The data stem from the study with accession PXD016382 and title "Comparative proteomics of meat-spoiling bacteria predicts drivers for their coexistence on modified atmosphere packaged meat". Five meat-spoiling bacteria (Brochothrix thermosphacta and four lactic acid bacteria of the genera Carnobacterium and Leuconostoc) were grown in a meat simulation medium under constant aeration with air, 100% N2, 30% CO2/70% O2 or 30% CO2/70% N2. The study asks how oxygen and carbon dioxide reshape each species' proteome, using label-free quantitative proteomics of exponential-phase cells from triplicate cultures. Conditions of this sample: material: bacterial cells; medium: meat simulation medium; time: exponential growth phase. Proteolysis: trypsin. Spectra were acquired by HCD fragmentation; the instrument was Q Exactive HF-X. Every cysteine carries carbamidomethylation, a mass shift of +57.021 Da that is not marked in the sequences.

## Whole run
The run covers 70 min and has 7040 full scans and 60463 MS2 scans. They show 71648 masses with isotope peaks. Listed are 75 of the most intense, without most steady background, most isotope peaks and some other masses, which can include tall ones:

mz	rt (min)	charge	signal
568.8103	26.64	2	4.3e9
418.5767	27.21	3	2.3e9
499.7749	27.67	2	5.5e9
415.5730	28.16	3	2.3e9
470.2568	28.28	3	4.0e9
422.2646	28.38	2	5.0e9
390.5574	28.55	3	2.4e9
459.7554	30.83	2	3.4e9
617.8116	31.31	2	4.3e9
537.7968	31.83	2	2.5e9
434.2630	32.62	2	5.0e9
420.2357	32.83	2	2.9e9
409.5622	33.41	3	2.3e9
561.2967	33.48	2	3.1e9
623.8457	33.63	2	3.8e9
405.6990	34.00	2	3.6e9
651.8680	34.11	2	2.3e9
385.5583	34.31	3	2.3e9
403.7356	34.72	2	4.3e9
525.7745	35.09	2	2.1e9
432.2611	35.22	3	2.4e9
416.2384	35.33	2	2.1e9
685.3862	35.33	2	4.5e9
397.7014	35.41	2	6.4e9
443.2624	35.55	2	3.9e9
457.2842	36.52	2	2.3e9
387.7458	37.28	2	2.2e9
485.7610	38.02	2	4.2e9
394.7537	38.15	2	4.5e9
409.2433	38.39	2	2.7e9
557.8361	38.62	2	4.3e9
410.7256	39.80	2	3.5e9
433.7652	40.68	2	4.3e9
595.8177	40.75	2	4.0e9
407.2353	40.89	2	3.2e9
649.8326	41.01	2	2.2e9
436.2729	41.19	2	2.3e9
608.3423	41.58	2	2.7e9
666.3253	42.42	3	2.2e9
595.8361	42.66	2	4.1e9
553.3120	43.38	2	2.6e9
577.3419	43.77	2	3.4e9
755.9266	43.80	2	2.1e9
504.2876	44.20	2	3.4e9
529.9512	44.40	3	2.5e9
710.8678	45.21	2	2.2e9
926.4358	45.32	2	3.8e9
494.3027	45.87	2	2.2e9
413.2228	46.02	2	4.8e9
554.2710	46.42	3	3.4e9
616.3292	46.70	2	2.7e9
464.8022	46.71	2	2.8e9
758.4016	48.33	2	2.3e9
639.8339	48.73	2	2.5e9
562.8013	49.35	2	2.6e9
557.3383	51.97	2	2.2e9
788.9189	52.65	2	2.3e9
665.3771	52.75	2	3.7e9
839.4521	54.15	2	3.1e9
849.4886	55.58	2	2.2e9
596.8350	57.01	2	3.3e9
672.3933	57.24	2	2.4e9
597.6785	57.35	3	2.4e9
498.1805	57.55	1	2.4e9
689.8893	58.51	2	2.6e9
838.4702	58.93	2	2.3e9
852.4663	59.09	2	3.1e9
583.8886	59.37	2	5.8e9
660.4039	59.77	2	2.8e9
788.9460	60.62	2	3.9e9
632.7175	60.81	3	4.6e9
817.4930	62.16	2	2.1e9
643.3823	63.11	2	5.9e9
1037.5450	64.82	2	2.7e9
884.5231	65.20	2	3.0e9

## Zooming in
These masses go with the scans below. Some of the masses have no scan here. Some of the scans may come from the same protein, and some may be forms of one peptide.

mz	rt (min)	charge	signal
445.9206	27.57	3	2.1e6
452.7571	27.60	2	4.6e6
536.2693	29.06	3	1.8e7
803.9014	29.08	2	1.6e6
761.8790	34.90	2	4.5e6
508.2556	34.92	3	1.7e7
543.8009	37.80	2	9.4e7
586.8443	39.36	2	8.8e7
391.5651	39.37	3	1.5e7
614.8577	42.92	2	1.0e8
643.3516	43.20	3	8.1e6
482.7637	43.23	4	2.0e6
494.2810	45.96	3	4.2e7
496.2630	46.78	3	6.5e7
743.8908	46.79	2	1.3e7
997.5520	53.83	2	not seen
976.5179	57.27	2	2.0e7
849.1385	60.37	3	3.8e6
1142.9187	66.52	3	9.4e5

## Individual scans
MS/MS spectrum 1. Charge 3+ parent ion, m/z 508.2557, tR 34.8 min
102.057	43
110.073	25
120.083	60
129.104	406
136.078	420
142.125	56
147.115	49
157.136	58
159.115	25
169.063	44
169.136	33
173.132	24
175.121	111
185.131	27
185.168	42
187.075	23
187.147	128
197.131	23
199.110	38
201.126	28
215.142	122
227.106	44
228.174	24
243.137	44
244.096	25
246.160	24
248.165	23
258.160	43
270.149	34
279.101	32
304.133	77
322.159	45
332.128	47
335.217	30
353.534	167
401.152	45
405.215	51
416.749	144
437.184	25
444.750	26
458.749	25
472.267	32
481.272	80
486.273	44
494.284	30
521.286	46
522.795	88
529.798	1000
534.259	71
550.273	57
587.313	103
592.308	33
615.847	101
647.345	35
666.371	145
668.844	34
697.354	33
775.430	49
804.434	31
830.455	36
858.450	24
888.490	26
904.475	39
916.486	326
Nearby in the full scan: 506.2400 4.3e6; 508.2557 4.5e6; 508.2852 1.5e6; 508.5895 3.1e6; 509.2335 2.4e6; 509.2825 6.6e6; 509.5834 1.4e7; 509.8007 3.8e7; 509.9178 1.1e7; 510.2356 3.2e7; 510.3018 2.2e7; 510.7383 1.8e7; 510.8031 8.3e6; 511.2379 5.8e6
What each peak is:
* 175.121 = y1
* 335.217 = y6(2+)
* 416.749 = y7(2+)
* 481.272 = y8(2+)
* 529.798 = y9(2+)
* 587.313 = y10(2+)
* 668.844 = y11(2+)
* 697.354 = y12(2+)
* 187.075 = b2
* 472.267 = y8-H2O(2+)
* 521.286 = y9-NH3(2+)
* 169.063 = b2-H2O
* 332.128 = b3-H2O
* 102.057 = a1
* 199.110 = PE-CO internal
* 227.106 = PE internal
* 279.101 = YD internal
* 136.078 = Imm-Y
Candidate: EGYDPEYGARPIR - 99%
Source protein: ATP-dependent Clp protease ATP-binding subunit (CNY62_06330, A0A1D2KCM1)

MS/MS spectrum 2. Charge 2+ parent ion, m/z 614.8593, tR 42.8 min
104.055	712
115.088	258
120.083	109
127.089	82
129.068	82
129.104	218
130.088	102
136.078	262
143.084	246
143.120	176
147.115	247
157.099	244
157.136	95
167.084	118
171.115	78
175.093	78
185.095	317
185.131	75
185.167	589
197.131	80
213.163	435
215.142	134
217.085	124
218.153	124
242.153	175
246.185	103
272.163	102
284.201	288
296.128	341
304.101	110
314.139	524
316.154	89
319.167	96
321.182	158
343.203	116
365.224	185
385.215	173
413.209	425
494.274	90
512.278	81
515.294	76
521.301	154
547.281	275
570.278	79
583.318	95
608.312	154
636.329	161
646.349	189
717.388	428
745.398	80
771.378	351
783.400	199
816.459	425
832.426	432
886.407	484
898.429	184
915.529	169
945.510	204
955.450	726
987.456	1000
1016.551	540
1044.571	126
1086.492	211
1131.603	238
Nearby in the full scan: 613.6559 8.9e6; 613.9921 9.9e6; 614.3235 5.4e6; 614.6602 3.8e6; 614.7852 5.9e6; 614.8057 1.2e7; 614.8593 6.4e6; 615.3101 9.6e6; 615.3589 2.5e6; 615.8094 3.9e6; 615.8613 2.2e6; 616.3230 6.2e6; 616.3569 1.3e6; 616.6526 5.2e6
What each peak is:
* 745.398 = y6
* 832.426 = y7
* 945.510 = y8
* 1016.551 = y9
* 213.163 = b2
* 284.201 = b3
* 185.167 = a2
Candidate: VIALSQEEAIR - 90%
Source protein: ATP-dependent Clp protease ATP-binding subunit (CNY62_06330, A0A1D2KCM1)
Probable co-eluting peptide: AGITDYNEFAK, charge 2, m/z 614.81; its peaks: b2 129.068, y1 147.115, y2 218.153, b3 242.153, b4 343.203, y3 365.224, y5 608.312, y6 771.378, y7 886.407, y8 987.456

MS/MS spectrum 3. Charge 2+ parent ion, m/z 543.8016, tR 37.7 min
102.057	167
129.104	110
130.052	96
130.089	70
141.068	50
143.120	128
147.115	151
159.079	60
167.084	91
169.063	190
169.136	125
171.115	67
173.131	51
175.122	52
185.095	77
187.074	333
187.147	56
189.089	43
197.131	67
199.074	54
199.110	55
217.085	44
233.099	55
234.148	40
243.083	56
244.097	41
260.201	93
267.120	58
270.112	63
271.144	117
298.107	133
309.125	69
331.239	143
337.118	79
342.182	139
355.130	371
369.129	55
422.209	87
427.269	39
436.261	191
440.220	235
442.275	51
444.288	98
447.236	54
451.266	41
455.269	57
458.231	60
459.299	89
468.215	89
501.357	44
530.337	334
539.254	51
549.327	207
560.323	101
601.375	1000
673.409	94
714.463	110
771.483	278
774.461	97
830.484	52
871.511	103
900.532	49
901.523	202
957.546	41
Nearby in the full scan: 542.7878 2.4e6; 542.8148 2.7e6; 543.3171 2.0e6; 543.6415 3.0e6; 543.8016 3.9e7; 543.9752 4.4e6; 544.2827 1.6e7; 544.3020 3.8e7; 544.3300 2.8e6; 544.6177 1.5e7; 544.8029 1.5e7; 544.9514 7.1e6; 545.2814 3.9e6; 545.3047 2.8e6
What each peak is:
* 147.115 = y1
* 260.201 = y2
* 331.239 = y3
* 459.299 = y4
* 530.337 = y5
* 601.375 = y6
* 714.463 = y7
* 771.483 = y8
* 900.532 = y9
* 957.546 = y10
* 187.074 = b2
* 129.104 = y1-H2O
* 130.089 = y1-NH3
* 442.275 = y4-NH3
* 169.063 = b2-H2O
* 298.107 = b3-H2O
* 355.130 = b4-H2O
* 468.215 = b5-H2O
* 539.254 = b6-H2O
* 102.057 = a1
* 159.079 = a2
* 143.120 = GI-CO internal
* 171.115 = GI internal
* 244.097 = GEG internal
* 271.144 = AAQ internal
* 342.182 = AAQA internal
Candidate: EGEGIAAQALK - 99%
Source protein: ATP-dependent Clp protease ATP-binding subunit (CNY62_06330, A0A1D2KCM1)

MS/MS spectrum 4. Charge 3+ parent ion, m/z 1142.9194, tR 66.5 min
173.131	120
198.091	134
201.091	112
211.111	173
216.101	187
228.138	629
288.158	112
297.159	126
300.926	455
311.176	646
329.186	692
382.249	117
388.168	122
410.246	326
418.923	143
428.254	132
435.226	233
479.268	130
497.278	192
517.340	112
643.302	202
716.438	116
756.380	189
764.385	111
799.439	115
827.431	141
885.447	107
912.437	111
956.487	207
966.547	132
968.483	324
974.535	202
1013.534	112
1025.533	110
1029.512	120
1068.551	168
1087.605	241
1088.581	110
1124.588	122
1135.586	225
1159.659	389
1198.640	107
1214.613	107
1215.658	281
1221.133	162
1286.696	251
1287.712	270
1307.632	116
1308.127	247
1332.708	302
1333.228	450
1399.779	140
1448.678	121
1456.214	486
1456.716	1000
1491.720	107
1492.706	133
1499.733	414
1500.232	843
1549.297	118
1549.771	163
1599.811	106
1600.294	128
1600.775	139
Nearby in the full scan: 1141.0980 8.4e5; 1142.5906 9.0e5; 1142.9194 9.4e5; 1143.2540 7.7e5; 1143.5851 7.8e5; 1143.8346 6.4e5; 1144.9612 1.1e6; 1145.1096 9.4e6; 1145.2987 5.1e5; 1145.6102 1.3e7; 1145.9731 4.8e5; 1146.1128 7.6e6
What each peak is:
* 435.226 = y4
* 764.385 = y7
* 968.483 = y9
* 1214.613 = y11
* 1492.706 = y13
* 1307.632 = y22(2+)
* 1456.214 = y25(2+)
* 1499.733 = y26(2+)
* 1549.297 = y27(2+)
* 1599.811 = y28(2+)
* 228.138 = b2
* 329.186 = b3
* 428.254 = b4
* 211.111 = b2-NH3
* 311.176 = b3-H2O
* 410.246 = b4-H2O
* 497.278 = b5-H2O
* 288.158 = TVS internal
* 1308.127 = y22(2+) iso1
* 1456.716 = y25(2+) iso1
* 1500.232 = y26(2+) iso1
Candidate: INTVSPTVLDESWSIYKDYFVGFETVSSNK selected as M+1 - 90%
Source protein: Short chain dehydrogenase (CNY62_01520, A0A1D2K6P8)

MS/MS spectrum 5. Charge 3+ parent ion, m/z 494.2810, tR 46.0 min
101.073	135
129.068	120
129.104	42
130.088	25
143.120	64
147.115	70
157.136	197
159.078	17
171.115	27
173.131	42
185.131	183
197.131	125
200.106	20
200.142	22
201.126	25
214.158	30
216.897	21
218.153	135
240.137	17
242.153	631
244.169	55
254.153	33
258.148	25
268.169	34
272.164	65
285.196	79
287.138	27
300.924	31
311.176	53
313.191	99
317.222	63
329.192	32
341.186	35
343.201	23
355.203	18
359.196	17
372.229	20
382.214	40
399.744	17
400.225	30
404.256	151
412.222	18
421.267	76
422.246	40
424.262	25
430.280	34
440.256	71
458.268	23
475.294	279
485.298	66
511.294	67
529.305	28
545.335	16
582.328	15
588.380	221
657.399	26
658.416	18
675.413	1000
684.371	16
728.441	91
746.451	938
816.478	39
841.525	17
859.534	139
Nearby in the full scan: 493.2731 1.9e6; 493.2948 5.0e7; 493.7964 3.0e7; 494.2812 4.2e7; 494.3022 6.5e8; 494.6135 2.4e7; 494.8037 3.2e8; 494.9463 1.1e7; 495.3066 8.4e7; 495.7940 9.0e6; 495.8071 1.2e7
What each peak is:
* 147.115 = y1
* 244.169 = y2
* 545.335 = y5
* 658.416 = y6
* 684.371 = y12(2+)
* 201.126 = b2
* 129.104 = y1-H2O
* 130.088 = y1-NH3
* 173.131 = a2
* 101.073 = Imm-Q
Candidate: LSEQDIHISLTPK - 90%
Source protein: ATP-dependent Clp protease ATP-binding subunit (CNY62_06330, A0A1D2KCM1)
Probable co-eluting peptide: GALASLASVAK, charge 2, m/z 494.30; its peaks: b2 129.068, y2 218.153, b3 242.153, b4 313.191, y3 317.222, b5 400.225, y4 404.256, y5 475.294, y6 588.380, y7 675.413, y8 746.451, y9 859.534

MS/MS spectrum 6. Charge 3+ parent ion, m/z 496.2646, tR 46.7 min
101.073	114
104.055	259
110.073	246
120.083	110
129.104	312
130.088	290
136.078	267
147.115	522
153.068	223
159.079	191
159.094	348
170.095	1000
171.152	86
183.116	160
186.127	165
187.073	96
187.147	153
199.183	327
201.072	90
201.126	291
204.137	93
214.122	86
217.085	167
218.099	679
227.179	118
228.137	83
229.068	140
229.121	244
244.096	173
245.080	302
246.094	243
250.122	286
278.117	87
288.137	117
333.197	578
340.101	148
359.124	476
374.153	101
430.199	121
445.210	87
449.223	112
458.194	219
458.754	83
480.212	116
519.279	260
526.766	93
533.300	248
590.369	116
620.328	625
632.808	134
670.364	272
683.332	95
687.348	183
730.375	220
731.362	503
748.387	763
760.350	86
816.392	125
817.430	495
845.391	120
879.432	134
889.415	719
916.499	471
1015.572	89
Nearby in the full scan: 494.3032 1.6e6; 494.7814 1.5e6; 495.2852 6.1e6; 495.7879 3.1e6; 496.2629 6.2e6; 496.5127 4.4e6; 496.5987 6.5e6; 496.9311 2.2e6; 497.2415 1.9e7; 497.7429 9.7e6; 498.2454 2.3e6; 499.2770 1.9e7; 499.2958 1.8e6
What each peak is:
* 147.115 = y1
* 533.300 = y5
* 670.364 = y6
* 817.430 = y7
* 916.499 = y8
* 458.754 = y8(2+)
* 1015.572 = y9
* 687.348 = y12(2+)
* 229.121 = b2
* 129.104 = y1-H2O
* 130.088 = y1-NH3
* 201.126 = a2
* 359.124 = DEN internal
* 458.194 = DENV internal
* 110.073 = Imm-H
* 120.083 = Imm-F
Candidate: IDENVVFHSLGEK - 99%
Source protein: ATP-dependent Clp protease ATP-binding subunit (CNY62_06330, A0A1D2KCM1)
Probable co-eluting peptide: NMQTWWK, charge 2, m/z 497.24; its peaks: b2 246.094, y2 333.197, b3 374.153, y3 519.279, y4 620.328, y5 748.387, y6 879.432

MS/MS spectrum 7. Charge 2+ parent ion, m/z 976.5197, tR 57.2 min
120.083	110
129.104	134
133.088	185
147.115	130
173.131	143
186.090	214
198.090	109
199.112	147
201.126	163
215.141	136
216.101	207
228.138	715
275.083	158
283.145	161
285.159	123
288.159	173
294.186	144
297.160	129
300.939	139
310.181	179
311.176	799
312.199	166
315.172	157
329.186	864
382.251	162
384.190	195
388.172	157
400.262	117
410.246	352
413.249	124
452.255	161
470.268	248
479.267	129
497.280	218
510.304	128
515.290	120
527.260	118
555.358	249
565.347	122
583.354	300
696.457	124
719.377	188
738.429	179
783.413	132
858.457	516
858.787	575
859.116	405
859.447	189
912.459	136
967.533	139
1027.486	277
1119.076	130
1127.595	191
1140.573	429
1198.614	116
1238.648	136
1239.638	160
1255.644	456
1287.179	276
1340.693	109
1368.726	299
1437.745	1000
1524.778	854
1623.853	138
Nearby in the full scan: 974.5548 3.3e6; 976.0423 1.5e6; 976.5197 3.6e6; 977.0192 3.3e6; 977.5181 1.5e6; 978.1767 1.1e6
What each peak is:
* 147.115 = y1
* 310.181 = y2
* 510.304 = y4
* 783.413 = y6
* 912.459 = y7
* 1027.486 = y8
* 1140.573 = y9
* 1239.638 = y10
* 1340.693 = y11
* 1437.745 = y12
* 719.377 = y12(2+)
* 1524.778 = y13
* 1623.853 = y14
* 228.138 = b2
* 329.186 = b3
* 515.290 = b5
* 129.104 = y1-H2O
* 311.176 = b3-H2O
* 410.246 = b4-H2O
* 497.280 = b5-H2O
* 1238.648 = b12-H2O
* 173.131 = TV-CO internal
* 198.090 = NT-H2O internal
* 199.112 = PT internal
* 201.126 = TV internal
* 216.101 = NT internal
* 288.159 = TVS internal
* 297.160 = NTV-H2O internal
* 315.172 = NTV internal
Candidate: INTVSPTVLDESWSIYK - 99%
Source protein: Short chain dehydrogenase (CNY62_01520, A0A1D2K6P8)

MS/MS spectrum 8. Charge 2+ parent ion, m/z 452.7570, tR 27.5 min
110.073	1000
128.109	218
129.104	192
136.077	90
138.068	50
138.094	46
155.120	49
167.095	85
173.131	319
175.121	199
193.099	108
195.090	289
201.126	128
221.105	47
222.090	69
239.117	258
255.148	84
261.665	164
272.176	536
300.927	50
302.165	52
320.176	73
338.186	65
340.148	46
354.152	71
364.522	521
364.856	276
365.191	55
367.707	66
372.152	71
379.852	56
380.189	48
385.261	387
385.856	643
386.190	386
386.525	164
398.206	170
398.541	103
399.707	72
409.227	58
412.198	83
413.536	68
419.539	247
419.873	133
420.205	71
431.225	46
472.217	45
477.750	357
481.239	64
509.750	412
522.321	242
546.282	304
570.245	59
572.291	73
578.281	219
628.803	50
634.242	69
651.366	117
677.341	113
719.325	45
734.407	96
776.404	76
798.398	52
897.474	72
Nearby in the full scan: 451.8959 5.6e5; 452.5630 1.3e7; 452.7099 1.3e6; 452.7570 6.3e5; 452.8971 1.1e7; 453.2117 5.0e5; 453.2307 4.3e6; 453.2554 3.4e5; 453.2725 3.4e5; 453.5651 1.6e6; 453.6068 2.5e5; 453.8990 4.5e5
What each peak is:
* 175.121 = y1
* 546.282 = y4
* 677.341 = y5
* 776.404 = y6
* 380.189 = y6-NH3(2+)
Candidate: KVMEEIR - 90%
Source protein: ATP-dependent Clp protease ATP-binding subunit (CNY62_06330, A0A1D2KCM1)

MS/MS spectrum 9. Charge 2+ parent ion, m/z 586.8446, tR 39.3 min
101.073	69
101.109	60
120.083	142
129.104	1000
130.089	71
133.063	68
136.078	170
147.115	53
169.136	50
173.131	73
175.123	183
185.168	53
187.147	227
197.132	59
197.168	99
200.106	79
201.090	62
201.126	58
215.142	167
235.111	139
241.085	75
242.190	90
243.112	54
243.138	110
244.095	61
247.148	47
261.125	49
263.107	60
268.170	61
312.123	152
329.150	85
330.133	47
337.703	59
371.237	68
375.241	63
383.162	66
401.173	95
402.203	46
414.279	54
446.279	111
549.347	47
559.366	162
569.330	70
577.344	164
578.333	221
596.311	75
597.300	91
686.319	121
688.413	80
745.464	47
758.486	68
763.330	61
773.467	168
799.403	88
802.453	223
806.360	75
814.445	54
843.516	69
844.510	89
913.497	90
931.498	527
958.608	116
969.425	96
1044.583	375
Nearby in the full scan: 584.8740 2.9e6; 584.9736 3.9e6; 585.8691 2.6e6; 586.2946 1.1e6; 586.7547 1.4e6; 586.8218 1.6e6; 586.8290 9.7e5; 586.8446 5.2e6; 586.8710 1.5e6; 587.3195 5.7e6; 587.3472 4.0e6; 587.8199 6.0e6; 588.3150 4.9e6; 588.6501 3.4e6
What each peak is:
* 175.123 = y1
* 375.241 = y3
* 446.279 = y4
* 559.366 = y5
* 688.413 = y6
* 802.453 = y7
* 931.498 = y8
* 1044.583 = y9
* 242.190 = b2
* 371.237 = b3
* 596.311 = b5-H2O
* 597.300 = b5-NH3
* 101.109 = a1
* 578.333 = p-NH3(2+)
Candidate: KLENELASIR - 99%
Source protein: ATP-dependent Clp protease ATP-binding subunit (CNY62_06330, A0A1D2KCM1)

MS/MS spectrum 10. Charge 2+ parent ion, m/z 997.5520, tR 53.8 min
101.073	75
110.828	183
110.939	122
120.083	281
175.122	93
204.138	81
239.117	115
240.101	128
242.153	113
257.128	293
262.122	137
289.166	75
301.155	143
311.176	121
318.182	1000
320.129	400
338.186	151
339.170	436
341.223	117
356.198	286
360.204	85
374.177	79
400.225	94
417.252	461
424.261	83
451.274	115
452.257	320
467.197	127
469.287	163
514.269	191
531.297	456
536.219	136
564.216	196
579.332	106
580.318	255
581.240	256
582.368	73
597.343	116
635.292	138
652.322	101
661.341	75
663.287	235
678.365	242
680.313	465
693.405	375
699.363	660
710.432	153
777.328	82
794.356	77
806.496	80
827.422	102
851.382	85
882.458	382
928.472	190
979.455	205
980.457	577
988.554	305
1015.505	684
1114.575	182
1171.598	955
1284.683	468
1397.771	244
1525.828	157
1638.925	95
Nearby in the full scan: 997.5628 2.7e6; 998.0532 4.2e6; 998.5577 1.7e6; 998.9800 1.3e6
What each peak is:
* 175.122 = y1
* 289.166 = y2
* 360.204 = y3
* 699.363 = y6
* 827.422 = y7
* 928.472 = y8
* 1015.505 = y9
* 1114.575 = y10
* 1171.598 = y11
* 1284.683 = y12
* 1397.771 = y13
* 1525.828 = y14
* 1638.925 = y15
* 257.128 = b2
* 356.198 = b3
* 469.287 = b4
* 597.343 = b5
* 710.432 = b6
* 239.117 = b2-H2O
* 240.101 = b2-NH3
* 338.186 = b3-H2O
* 339.170 = b3-NH3
* 451.274 = b4-H2O
* 452.257 = b4-NH3
* 579.332 = b5-H2O
* 580.318 = b5-NH3
* 693.405 = b6-NH3
* 806.496 = b7-NH3
* 101.073 = a1
* 988.554 = p-H2O(2+)
* 242.153 = LQ internal
* 341.223 = QVL internal
Candidate: QQVLQLLGVSTQPNQANR - 90%
Source protein: ATP-dependent Clp protease ATP-binding subunit (CNY62_06330, A0A1D2KCM1)

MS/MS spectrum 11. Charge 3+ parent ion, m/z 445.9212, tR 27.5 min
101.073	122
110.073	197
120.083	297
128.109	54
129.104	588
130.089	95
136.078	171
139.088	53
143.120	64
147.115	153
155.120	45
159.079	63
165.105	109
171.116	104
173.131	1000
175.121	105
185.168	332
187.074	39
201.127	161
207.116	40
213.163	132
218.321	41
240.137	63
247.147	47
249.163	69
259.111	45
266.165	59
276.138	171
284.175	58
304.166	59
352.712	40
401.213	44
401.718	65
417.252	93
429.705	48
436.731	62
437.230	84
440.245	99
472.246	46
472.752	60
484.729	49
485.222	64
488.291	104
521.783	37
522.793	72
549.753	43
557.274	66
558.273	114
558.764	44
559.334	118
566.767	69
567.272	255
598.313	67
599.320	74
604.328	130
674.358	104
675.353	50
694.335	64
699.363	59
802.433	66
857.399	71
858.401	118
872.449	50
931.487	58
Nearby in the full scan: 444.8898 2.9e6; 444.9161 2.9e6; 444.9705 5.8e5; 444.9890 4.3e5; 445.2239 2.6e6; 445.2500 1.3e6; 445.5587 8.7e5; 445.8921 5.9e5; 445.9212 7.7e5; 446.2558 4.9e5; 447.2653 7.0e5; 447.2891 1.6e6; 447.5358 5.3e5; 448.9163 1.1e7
What each peak is:
* 175.121 = y1
* 304.166 = y2
* 417.252 = y3
* 488.291 = y4
* 559.334 = y5
* 674.358 = y6
* 931.487 = y8
* 522.793 = y9(2+)
* 604.328 = y10(2+)
* 440.245 = p-NH3(3+)
* 136.078 = Imm-Y
Candidate: KYIEKDAALER - 99%
Source protein: ATP-dependent Clp protease ATP-binding subunit (CNY62_06330, A0A1D2KCM1)

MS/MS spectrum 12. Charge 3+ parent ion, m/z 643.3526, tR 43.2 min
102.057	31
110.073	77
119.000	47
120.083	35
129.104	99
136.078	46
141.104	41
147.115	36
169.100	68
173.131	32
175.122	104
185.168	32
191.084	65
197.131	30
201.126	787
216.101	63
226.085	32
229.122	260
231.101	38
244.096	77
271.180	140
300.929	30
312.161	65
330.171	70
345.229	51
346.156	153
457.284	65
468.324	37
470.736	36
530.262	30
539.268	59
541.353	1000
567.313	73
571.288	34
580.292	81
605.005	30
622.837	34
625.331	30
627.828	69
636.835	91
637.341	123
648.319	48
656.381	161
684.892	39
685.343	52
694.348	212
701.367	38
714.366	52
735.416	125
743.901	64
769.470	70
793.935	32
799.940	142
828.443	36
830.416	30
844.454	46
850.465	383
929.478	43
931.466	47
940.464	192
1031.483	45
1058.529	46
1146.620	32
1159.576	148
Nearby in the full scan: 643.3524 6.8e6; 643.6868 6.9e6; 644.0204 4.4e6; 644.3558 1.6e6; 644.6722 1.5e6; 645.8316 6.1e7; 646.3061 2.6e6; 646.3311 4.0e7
What each peak is:
* 175.122 = y1
* 345.229 = y3
* 541.353 = y5
* 271.180 = y5(2+)
* 656.381 = y6
* 769.470 = y7
* 684.892 = y12(2+)
* 735.416 = y13(2+)
* 799.940 = y14(2+)
* 850.465 = y15(2+)
* 567.313 = y15(3+)
* 605.005 = y16(3+)
* 229.122 = b2
* 330.171 = b3
* 1031.483 = b9
* 1159.576 = b10
* 580.292 = b10(2+)
* 636.835 = b11(2+)
* 694.348 = b12(2+)
* 312.161 = b3-H2O
* 571.288 = b10-H2O(2+)
* 627.828 = b11-H2O(2+)
* 685.343 = b12-H2O(2+)
* 201.126 = a2
* 637.341 = p-H2O(3+)
* 197.131 = PV internal
* 231.101 = TE internal
* 102.057 = Imm-E
Candidate: DLTETAREDKLDPVIGR - 99%
Source protein: ATP-dependent Clp protease ATP-binding subunit (CNY62_06330, A0A1D2KCM1)

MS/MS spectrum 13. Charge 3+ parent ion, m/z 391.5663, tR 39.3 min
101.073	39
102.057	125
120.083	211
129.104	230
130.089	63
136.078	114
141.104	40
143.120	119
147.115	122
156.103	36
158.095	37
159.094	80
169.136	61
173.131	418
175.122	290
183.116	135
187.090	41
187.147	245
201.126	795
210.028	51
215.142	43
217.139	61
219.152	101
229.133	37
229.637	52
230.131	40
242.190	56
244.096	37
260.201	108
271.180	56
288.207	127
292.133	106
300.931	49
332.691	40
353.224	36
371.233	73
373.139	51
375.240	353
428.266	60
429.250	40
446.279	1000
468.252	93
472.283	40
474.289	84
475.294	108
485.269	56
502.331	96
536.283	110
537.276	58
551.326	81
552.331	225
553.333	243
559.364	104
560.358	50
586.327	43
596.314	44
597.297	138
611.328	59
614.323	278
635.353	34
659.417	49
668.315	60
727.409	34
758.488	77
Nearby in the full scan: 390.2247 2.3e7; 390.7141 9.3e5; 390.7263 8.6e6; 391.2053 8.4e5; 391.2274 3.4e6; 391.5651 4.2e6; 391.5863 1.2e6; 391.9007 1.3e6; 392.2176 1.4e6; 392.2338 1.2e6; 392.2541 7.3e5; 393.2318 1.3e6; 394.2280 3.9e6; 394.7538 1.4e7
The same neutral mass as scan 9, at another charge and at about the same time. The peaks in common include that scan's b2, b3, y1, y3, y4 and y5.
What each peak is:
* 175.122 = y1
* 288.207 = y2
* 375.240 = y3
* 446.279 = y4
* 559.364 = y5
* 242.190 = b2
* 371.233 = b3
* 614.323 = b5
* 727.409 = b6
* 158.095 = y1-NH3
* 271.180 = y2-NH3
* 428.266 = y4-H2O
* 429.250 = y4-NH3
* 353.224 = b3-H2O
* 468.252 = b4-NH3
* 596.314 = b5-H2O
* 597.297 = b5-NH3
* 586.327 = a5
* 373.139 = ENE internal
* 102.057 = Imm-E
Candidate: KLENELASIR - 99%
Source protein: ATP-dependent Clp protease ATP-binding subunit (CNY62_06330, A0A1D2KCM1)

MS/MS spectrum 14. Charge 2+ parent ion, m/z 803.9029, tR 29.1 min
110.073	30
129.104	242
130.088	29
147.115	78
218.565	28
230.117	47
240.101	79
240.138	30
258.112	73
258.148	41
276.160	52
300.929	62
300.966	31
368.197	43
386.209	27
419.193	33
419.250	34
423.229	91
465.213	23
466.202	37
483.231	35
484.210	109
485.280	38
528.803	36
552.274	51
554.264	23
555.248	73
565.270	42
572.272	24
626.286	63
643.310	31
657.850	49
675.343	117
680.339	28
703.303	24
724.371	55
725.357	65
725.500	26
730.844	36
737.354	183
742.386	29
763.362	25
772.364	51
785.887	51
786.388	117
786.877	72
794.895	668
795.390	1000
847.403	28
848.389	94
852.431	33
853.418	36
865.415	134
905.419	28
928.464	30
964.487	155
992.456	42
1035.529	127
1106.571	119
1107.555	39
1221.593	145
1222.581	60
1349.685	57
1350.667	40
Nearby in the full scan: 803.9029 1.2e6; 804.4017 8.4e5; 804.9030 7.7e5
What each peak is:
* 147.115 = y1
* 276.160 = y2
* 423.229 = y3
* 552.274 = y4
* 680.339 = y5
* 737.354 = y6
* 865.415 = y7
* 964.487 = y8
* 1035.529 = y9
* 1106.571 = y10
* 1221.593 = y11
* 1349.685 = y12
* 675.343 = y12(2+)
* 258.112 = b2
* 386.209 = b3
* 572.272 = b5
* 643.310 = b6
* 742.386 = b7
* 730.844 = b13(2+)
* 129.104 = y1-H2O
* 130.088 = y1-NH3
* 258.148 = y2-H2O
* 847.403 = y7-H2O
* 848.389 = y7-NH3
* 240.101 = b2-H2O
* 368.197 = b3-H2O
* 483.231 = b4-H2O
* 484.210 = b4-NH3
* 554.264 = b5-H2O
* 555.248 = b5-NH3
* 626.286 = b6-NH3
* 724.371 = b7-H2O
* 725.357 = b7-NH3
* 852.431 = b8-H2O
* 853.418 = b8-NH3
* 230.117 = a2
* 794.895 = p-H2O(2+)
* 795.390 = p-NH3(2+)
Candidate: QEKDAAVQGQEFEK - 99%
Source protein: ATP-dependent Clp protease ATP-binding subunit (CNY62_06330, A0A1D2KCM1)

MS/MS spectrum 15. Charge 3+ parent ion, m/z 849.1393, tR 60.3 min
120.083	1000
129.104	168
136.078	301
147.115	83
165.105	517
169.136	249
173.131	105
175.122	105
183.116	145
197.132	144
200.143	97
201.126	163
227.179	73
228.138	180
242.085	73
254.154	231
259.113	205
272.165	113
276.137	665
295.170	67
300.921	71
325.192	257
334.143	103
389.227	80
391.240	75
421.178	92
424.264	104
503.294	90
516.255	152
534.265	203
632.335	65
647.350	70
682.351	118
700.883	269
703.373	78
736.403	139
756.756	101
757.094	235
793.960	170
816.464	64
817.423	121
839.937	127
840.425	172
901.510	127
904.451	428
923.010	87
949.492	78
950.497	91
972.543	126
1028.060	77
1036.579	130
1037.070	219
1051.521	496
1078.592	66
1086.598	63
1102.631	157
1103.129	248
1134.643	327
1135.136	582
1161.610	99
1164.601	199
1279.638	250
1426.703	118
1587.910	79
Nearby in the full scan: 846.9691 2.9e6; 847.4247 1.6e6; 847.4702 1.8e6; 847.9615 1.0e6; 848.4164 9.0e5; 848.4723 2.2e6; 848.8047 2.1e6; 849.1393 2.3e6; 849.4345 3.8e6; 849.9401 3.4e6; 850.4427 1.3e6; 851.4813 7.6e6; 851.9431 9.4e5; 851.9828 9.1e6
What each peak is:
* 175.122 = y1
* 793.960 = y14(2+)
* 923.010 = y16(2+)
* 972.543 = y17(2+)
* 1036.579 = y18(2+)
* 1134.643 = y20(2+)
* 756.756 = y20(3+)
* 276.137 = b2
* 1028.060 = y18-NH3(2+)
* 1102.631 = y20-CH4SO(2+)
* 259.113 = b2-NH3
* 682.351 = b6-NH3
* 325.192 = QPV internal
* 424.264 = PVQV internal
* 120.083 = Imm-F
* 757.094 = y20(3+) iso1
* 1103.129 = y20-CH4SO(2+) iso1
* 1135.136 = y20(2+) iso1
Candidate: FQPVQVEEPSIKDSIM[Oxidation]ILQGLR selected as M+2 - 80%; else FQPVQ[Deamidated]VEEPSIKDSIM[Oxidation]ILQGLR selected as M+1 - 5%
Source protein: ATP-dependent Clp protease ATP-binding subunit (CNY62_06330, A0A1D2KCM1)

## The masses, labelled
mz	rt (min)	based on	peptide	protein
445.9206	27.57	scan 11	KYIEKDAALER	ATP-dependent Clp protease ATP-binding subunit (A0A1D2KCM1)
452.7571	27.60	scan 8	KVMEEIR	ATP-dependent Clp protease ATP-binding subunit (A0A1D2KCM1)
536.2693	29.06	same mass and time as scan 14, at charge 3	QEKDAAVQGQEFEK	ATP-dependent Clp protease ATP-binding subunit (A0A1D2KCM1)
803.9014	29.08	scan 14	QEKDAAVQGQEFEK	ATP-dependent Clp protease ATP-binding subunit (A0A1D2KCM1)
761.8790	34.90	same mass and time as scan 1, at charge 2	EGYDPEYGARPIR	ATP-dependent Clp protease ATP-binding subunit (A0A1D2KCM1)
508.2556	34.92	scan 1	EGYDPEYGARPIR	ATP-dependent Clp protease ATP-binding subunit (A0A1D2KCM1)
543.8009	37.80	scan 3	EGEGIAAQALK	ATP-dependent Clp protease ATP-binding subunit (A0A1D2KCM1)
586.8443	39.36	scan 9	KLENELASIR	ATP-dependent Clp protease ATP-binding subunit (A0A1D2KCM1)
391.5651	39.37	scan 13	KLENELASIR	ATP-dependent Clp protease ATP-binding subunit (A0A1D2KCM1)
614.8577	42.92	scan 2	VIALSQEEAIR	ATP-dependent Clp protease ATP-binding subunit (A0A1D2KCM1)
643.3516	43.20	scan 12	DLTETAREDKLDPVIGR	ATP-dependent Clp protease ATP-binding subunit (A0A1D2KCM1)
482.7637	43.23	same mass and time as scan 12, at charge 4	DLTETAREDKLDPVIGR	ATP-dependent Clp protease ATP-binding subunit (A0A1D2KCM1)
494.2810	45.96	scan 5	LSEQDIHISLTPK	ATP-dependent Clp protease ATP-binding subunit (A0A1D2KCM1)
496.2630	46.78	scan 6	IDENVVFHSLGEK	ATP-dependent Clp protease ATP-binding subunit (A0A1D2KCM1)
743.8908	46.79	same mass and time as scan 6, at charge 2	IDENVVFHSLGEK	ATP-dependent Clp protease ATP-binding subunit (A0A1D2KCM1)
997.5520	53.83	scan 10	QQVLQLLGVSTQPNQANR	ATP-dependent Clp protease ATP-binding subunit (A0A1D2KCM1)
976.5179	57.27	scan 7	INTVSPTVLDESWSIYK	Short chain dehydrogenase (A0A1D2K6P8)
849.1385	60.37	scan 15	FQPVQVEEPSIKDSIM[Oxidation]ILQGLR selected as M+2 (uncertain)	ATP-dependent Clp protease ATP-binding subunit (A0A1D2KCM1)
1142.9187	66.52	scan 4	INTVSPTVLDESWSIYKDYFVGFETVSSNK selected as M+1	Short chain dehydrogenase (A0A1D2K6P8)

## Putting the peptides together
- Scans 1, 2, 3, 5, 6, 8, 9, 10, 11, 12, 13, 14 and 15: 12 peptides of ATP-dependent Clp protease ATP-binding subunit (CNY62_06330, A0A1D2KCM1). These scans cover residues 13-23, 41-51, 136-153, 168-184, 262-268, 321-331, 333-354, 414-437, 704-716, 733-745 and 753-765 of its 833 residues.
- Scans 4 and 7: 2 peptides of Short chain dehydrogenase (CNY62_01520, A0A1D2K6P8). These scans cover residues 149-178 of its 200 residues.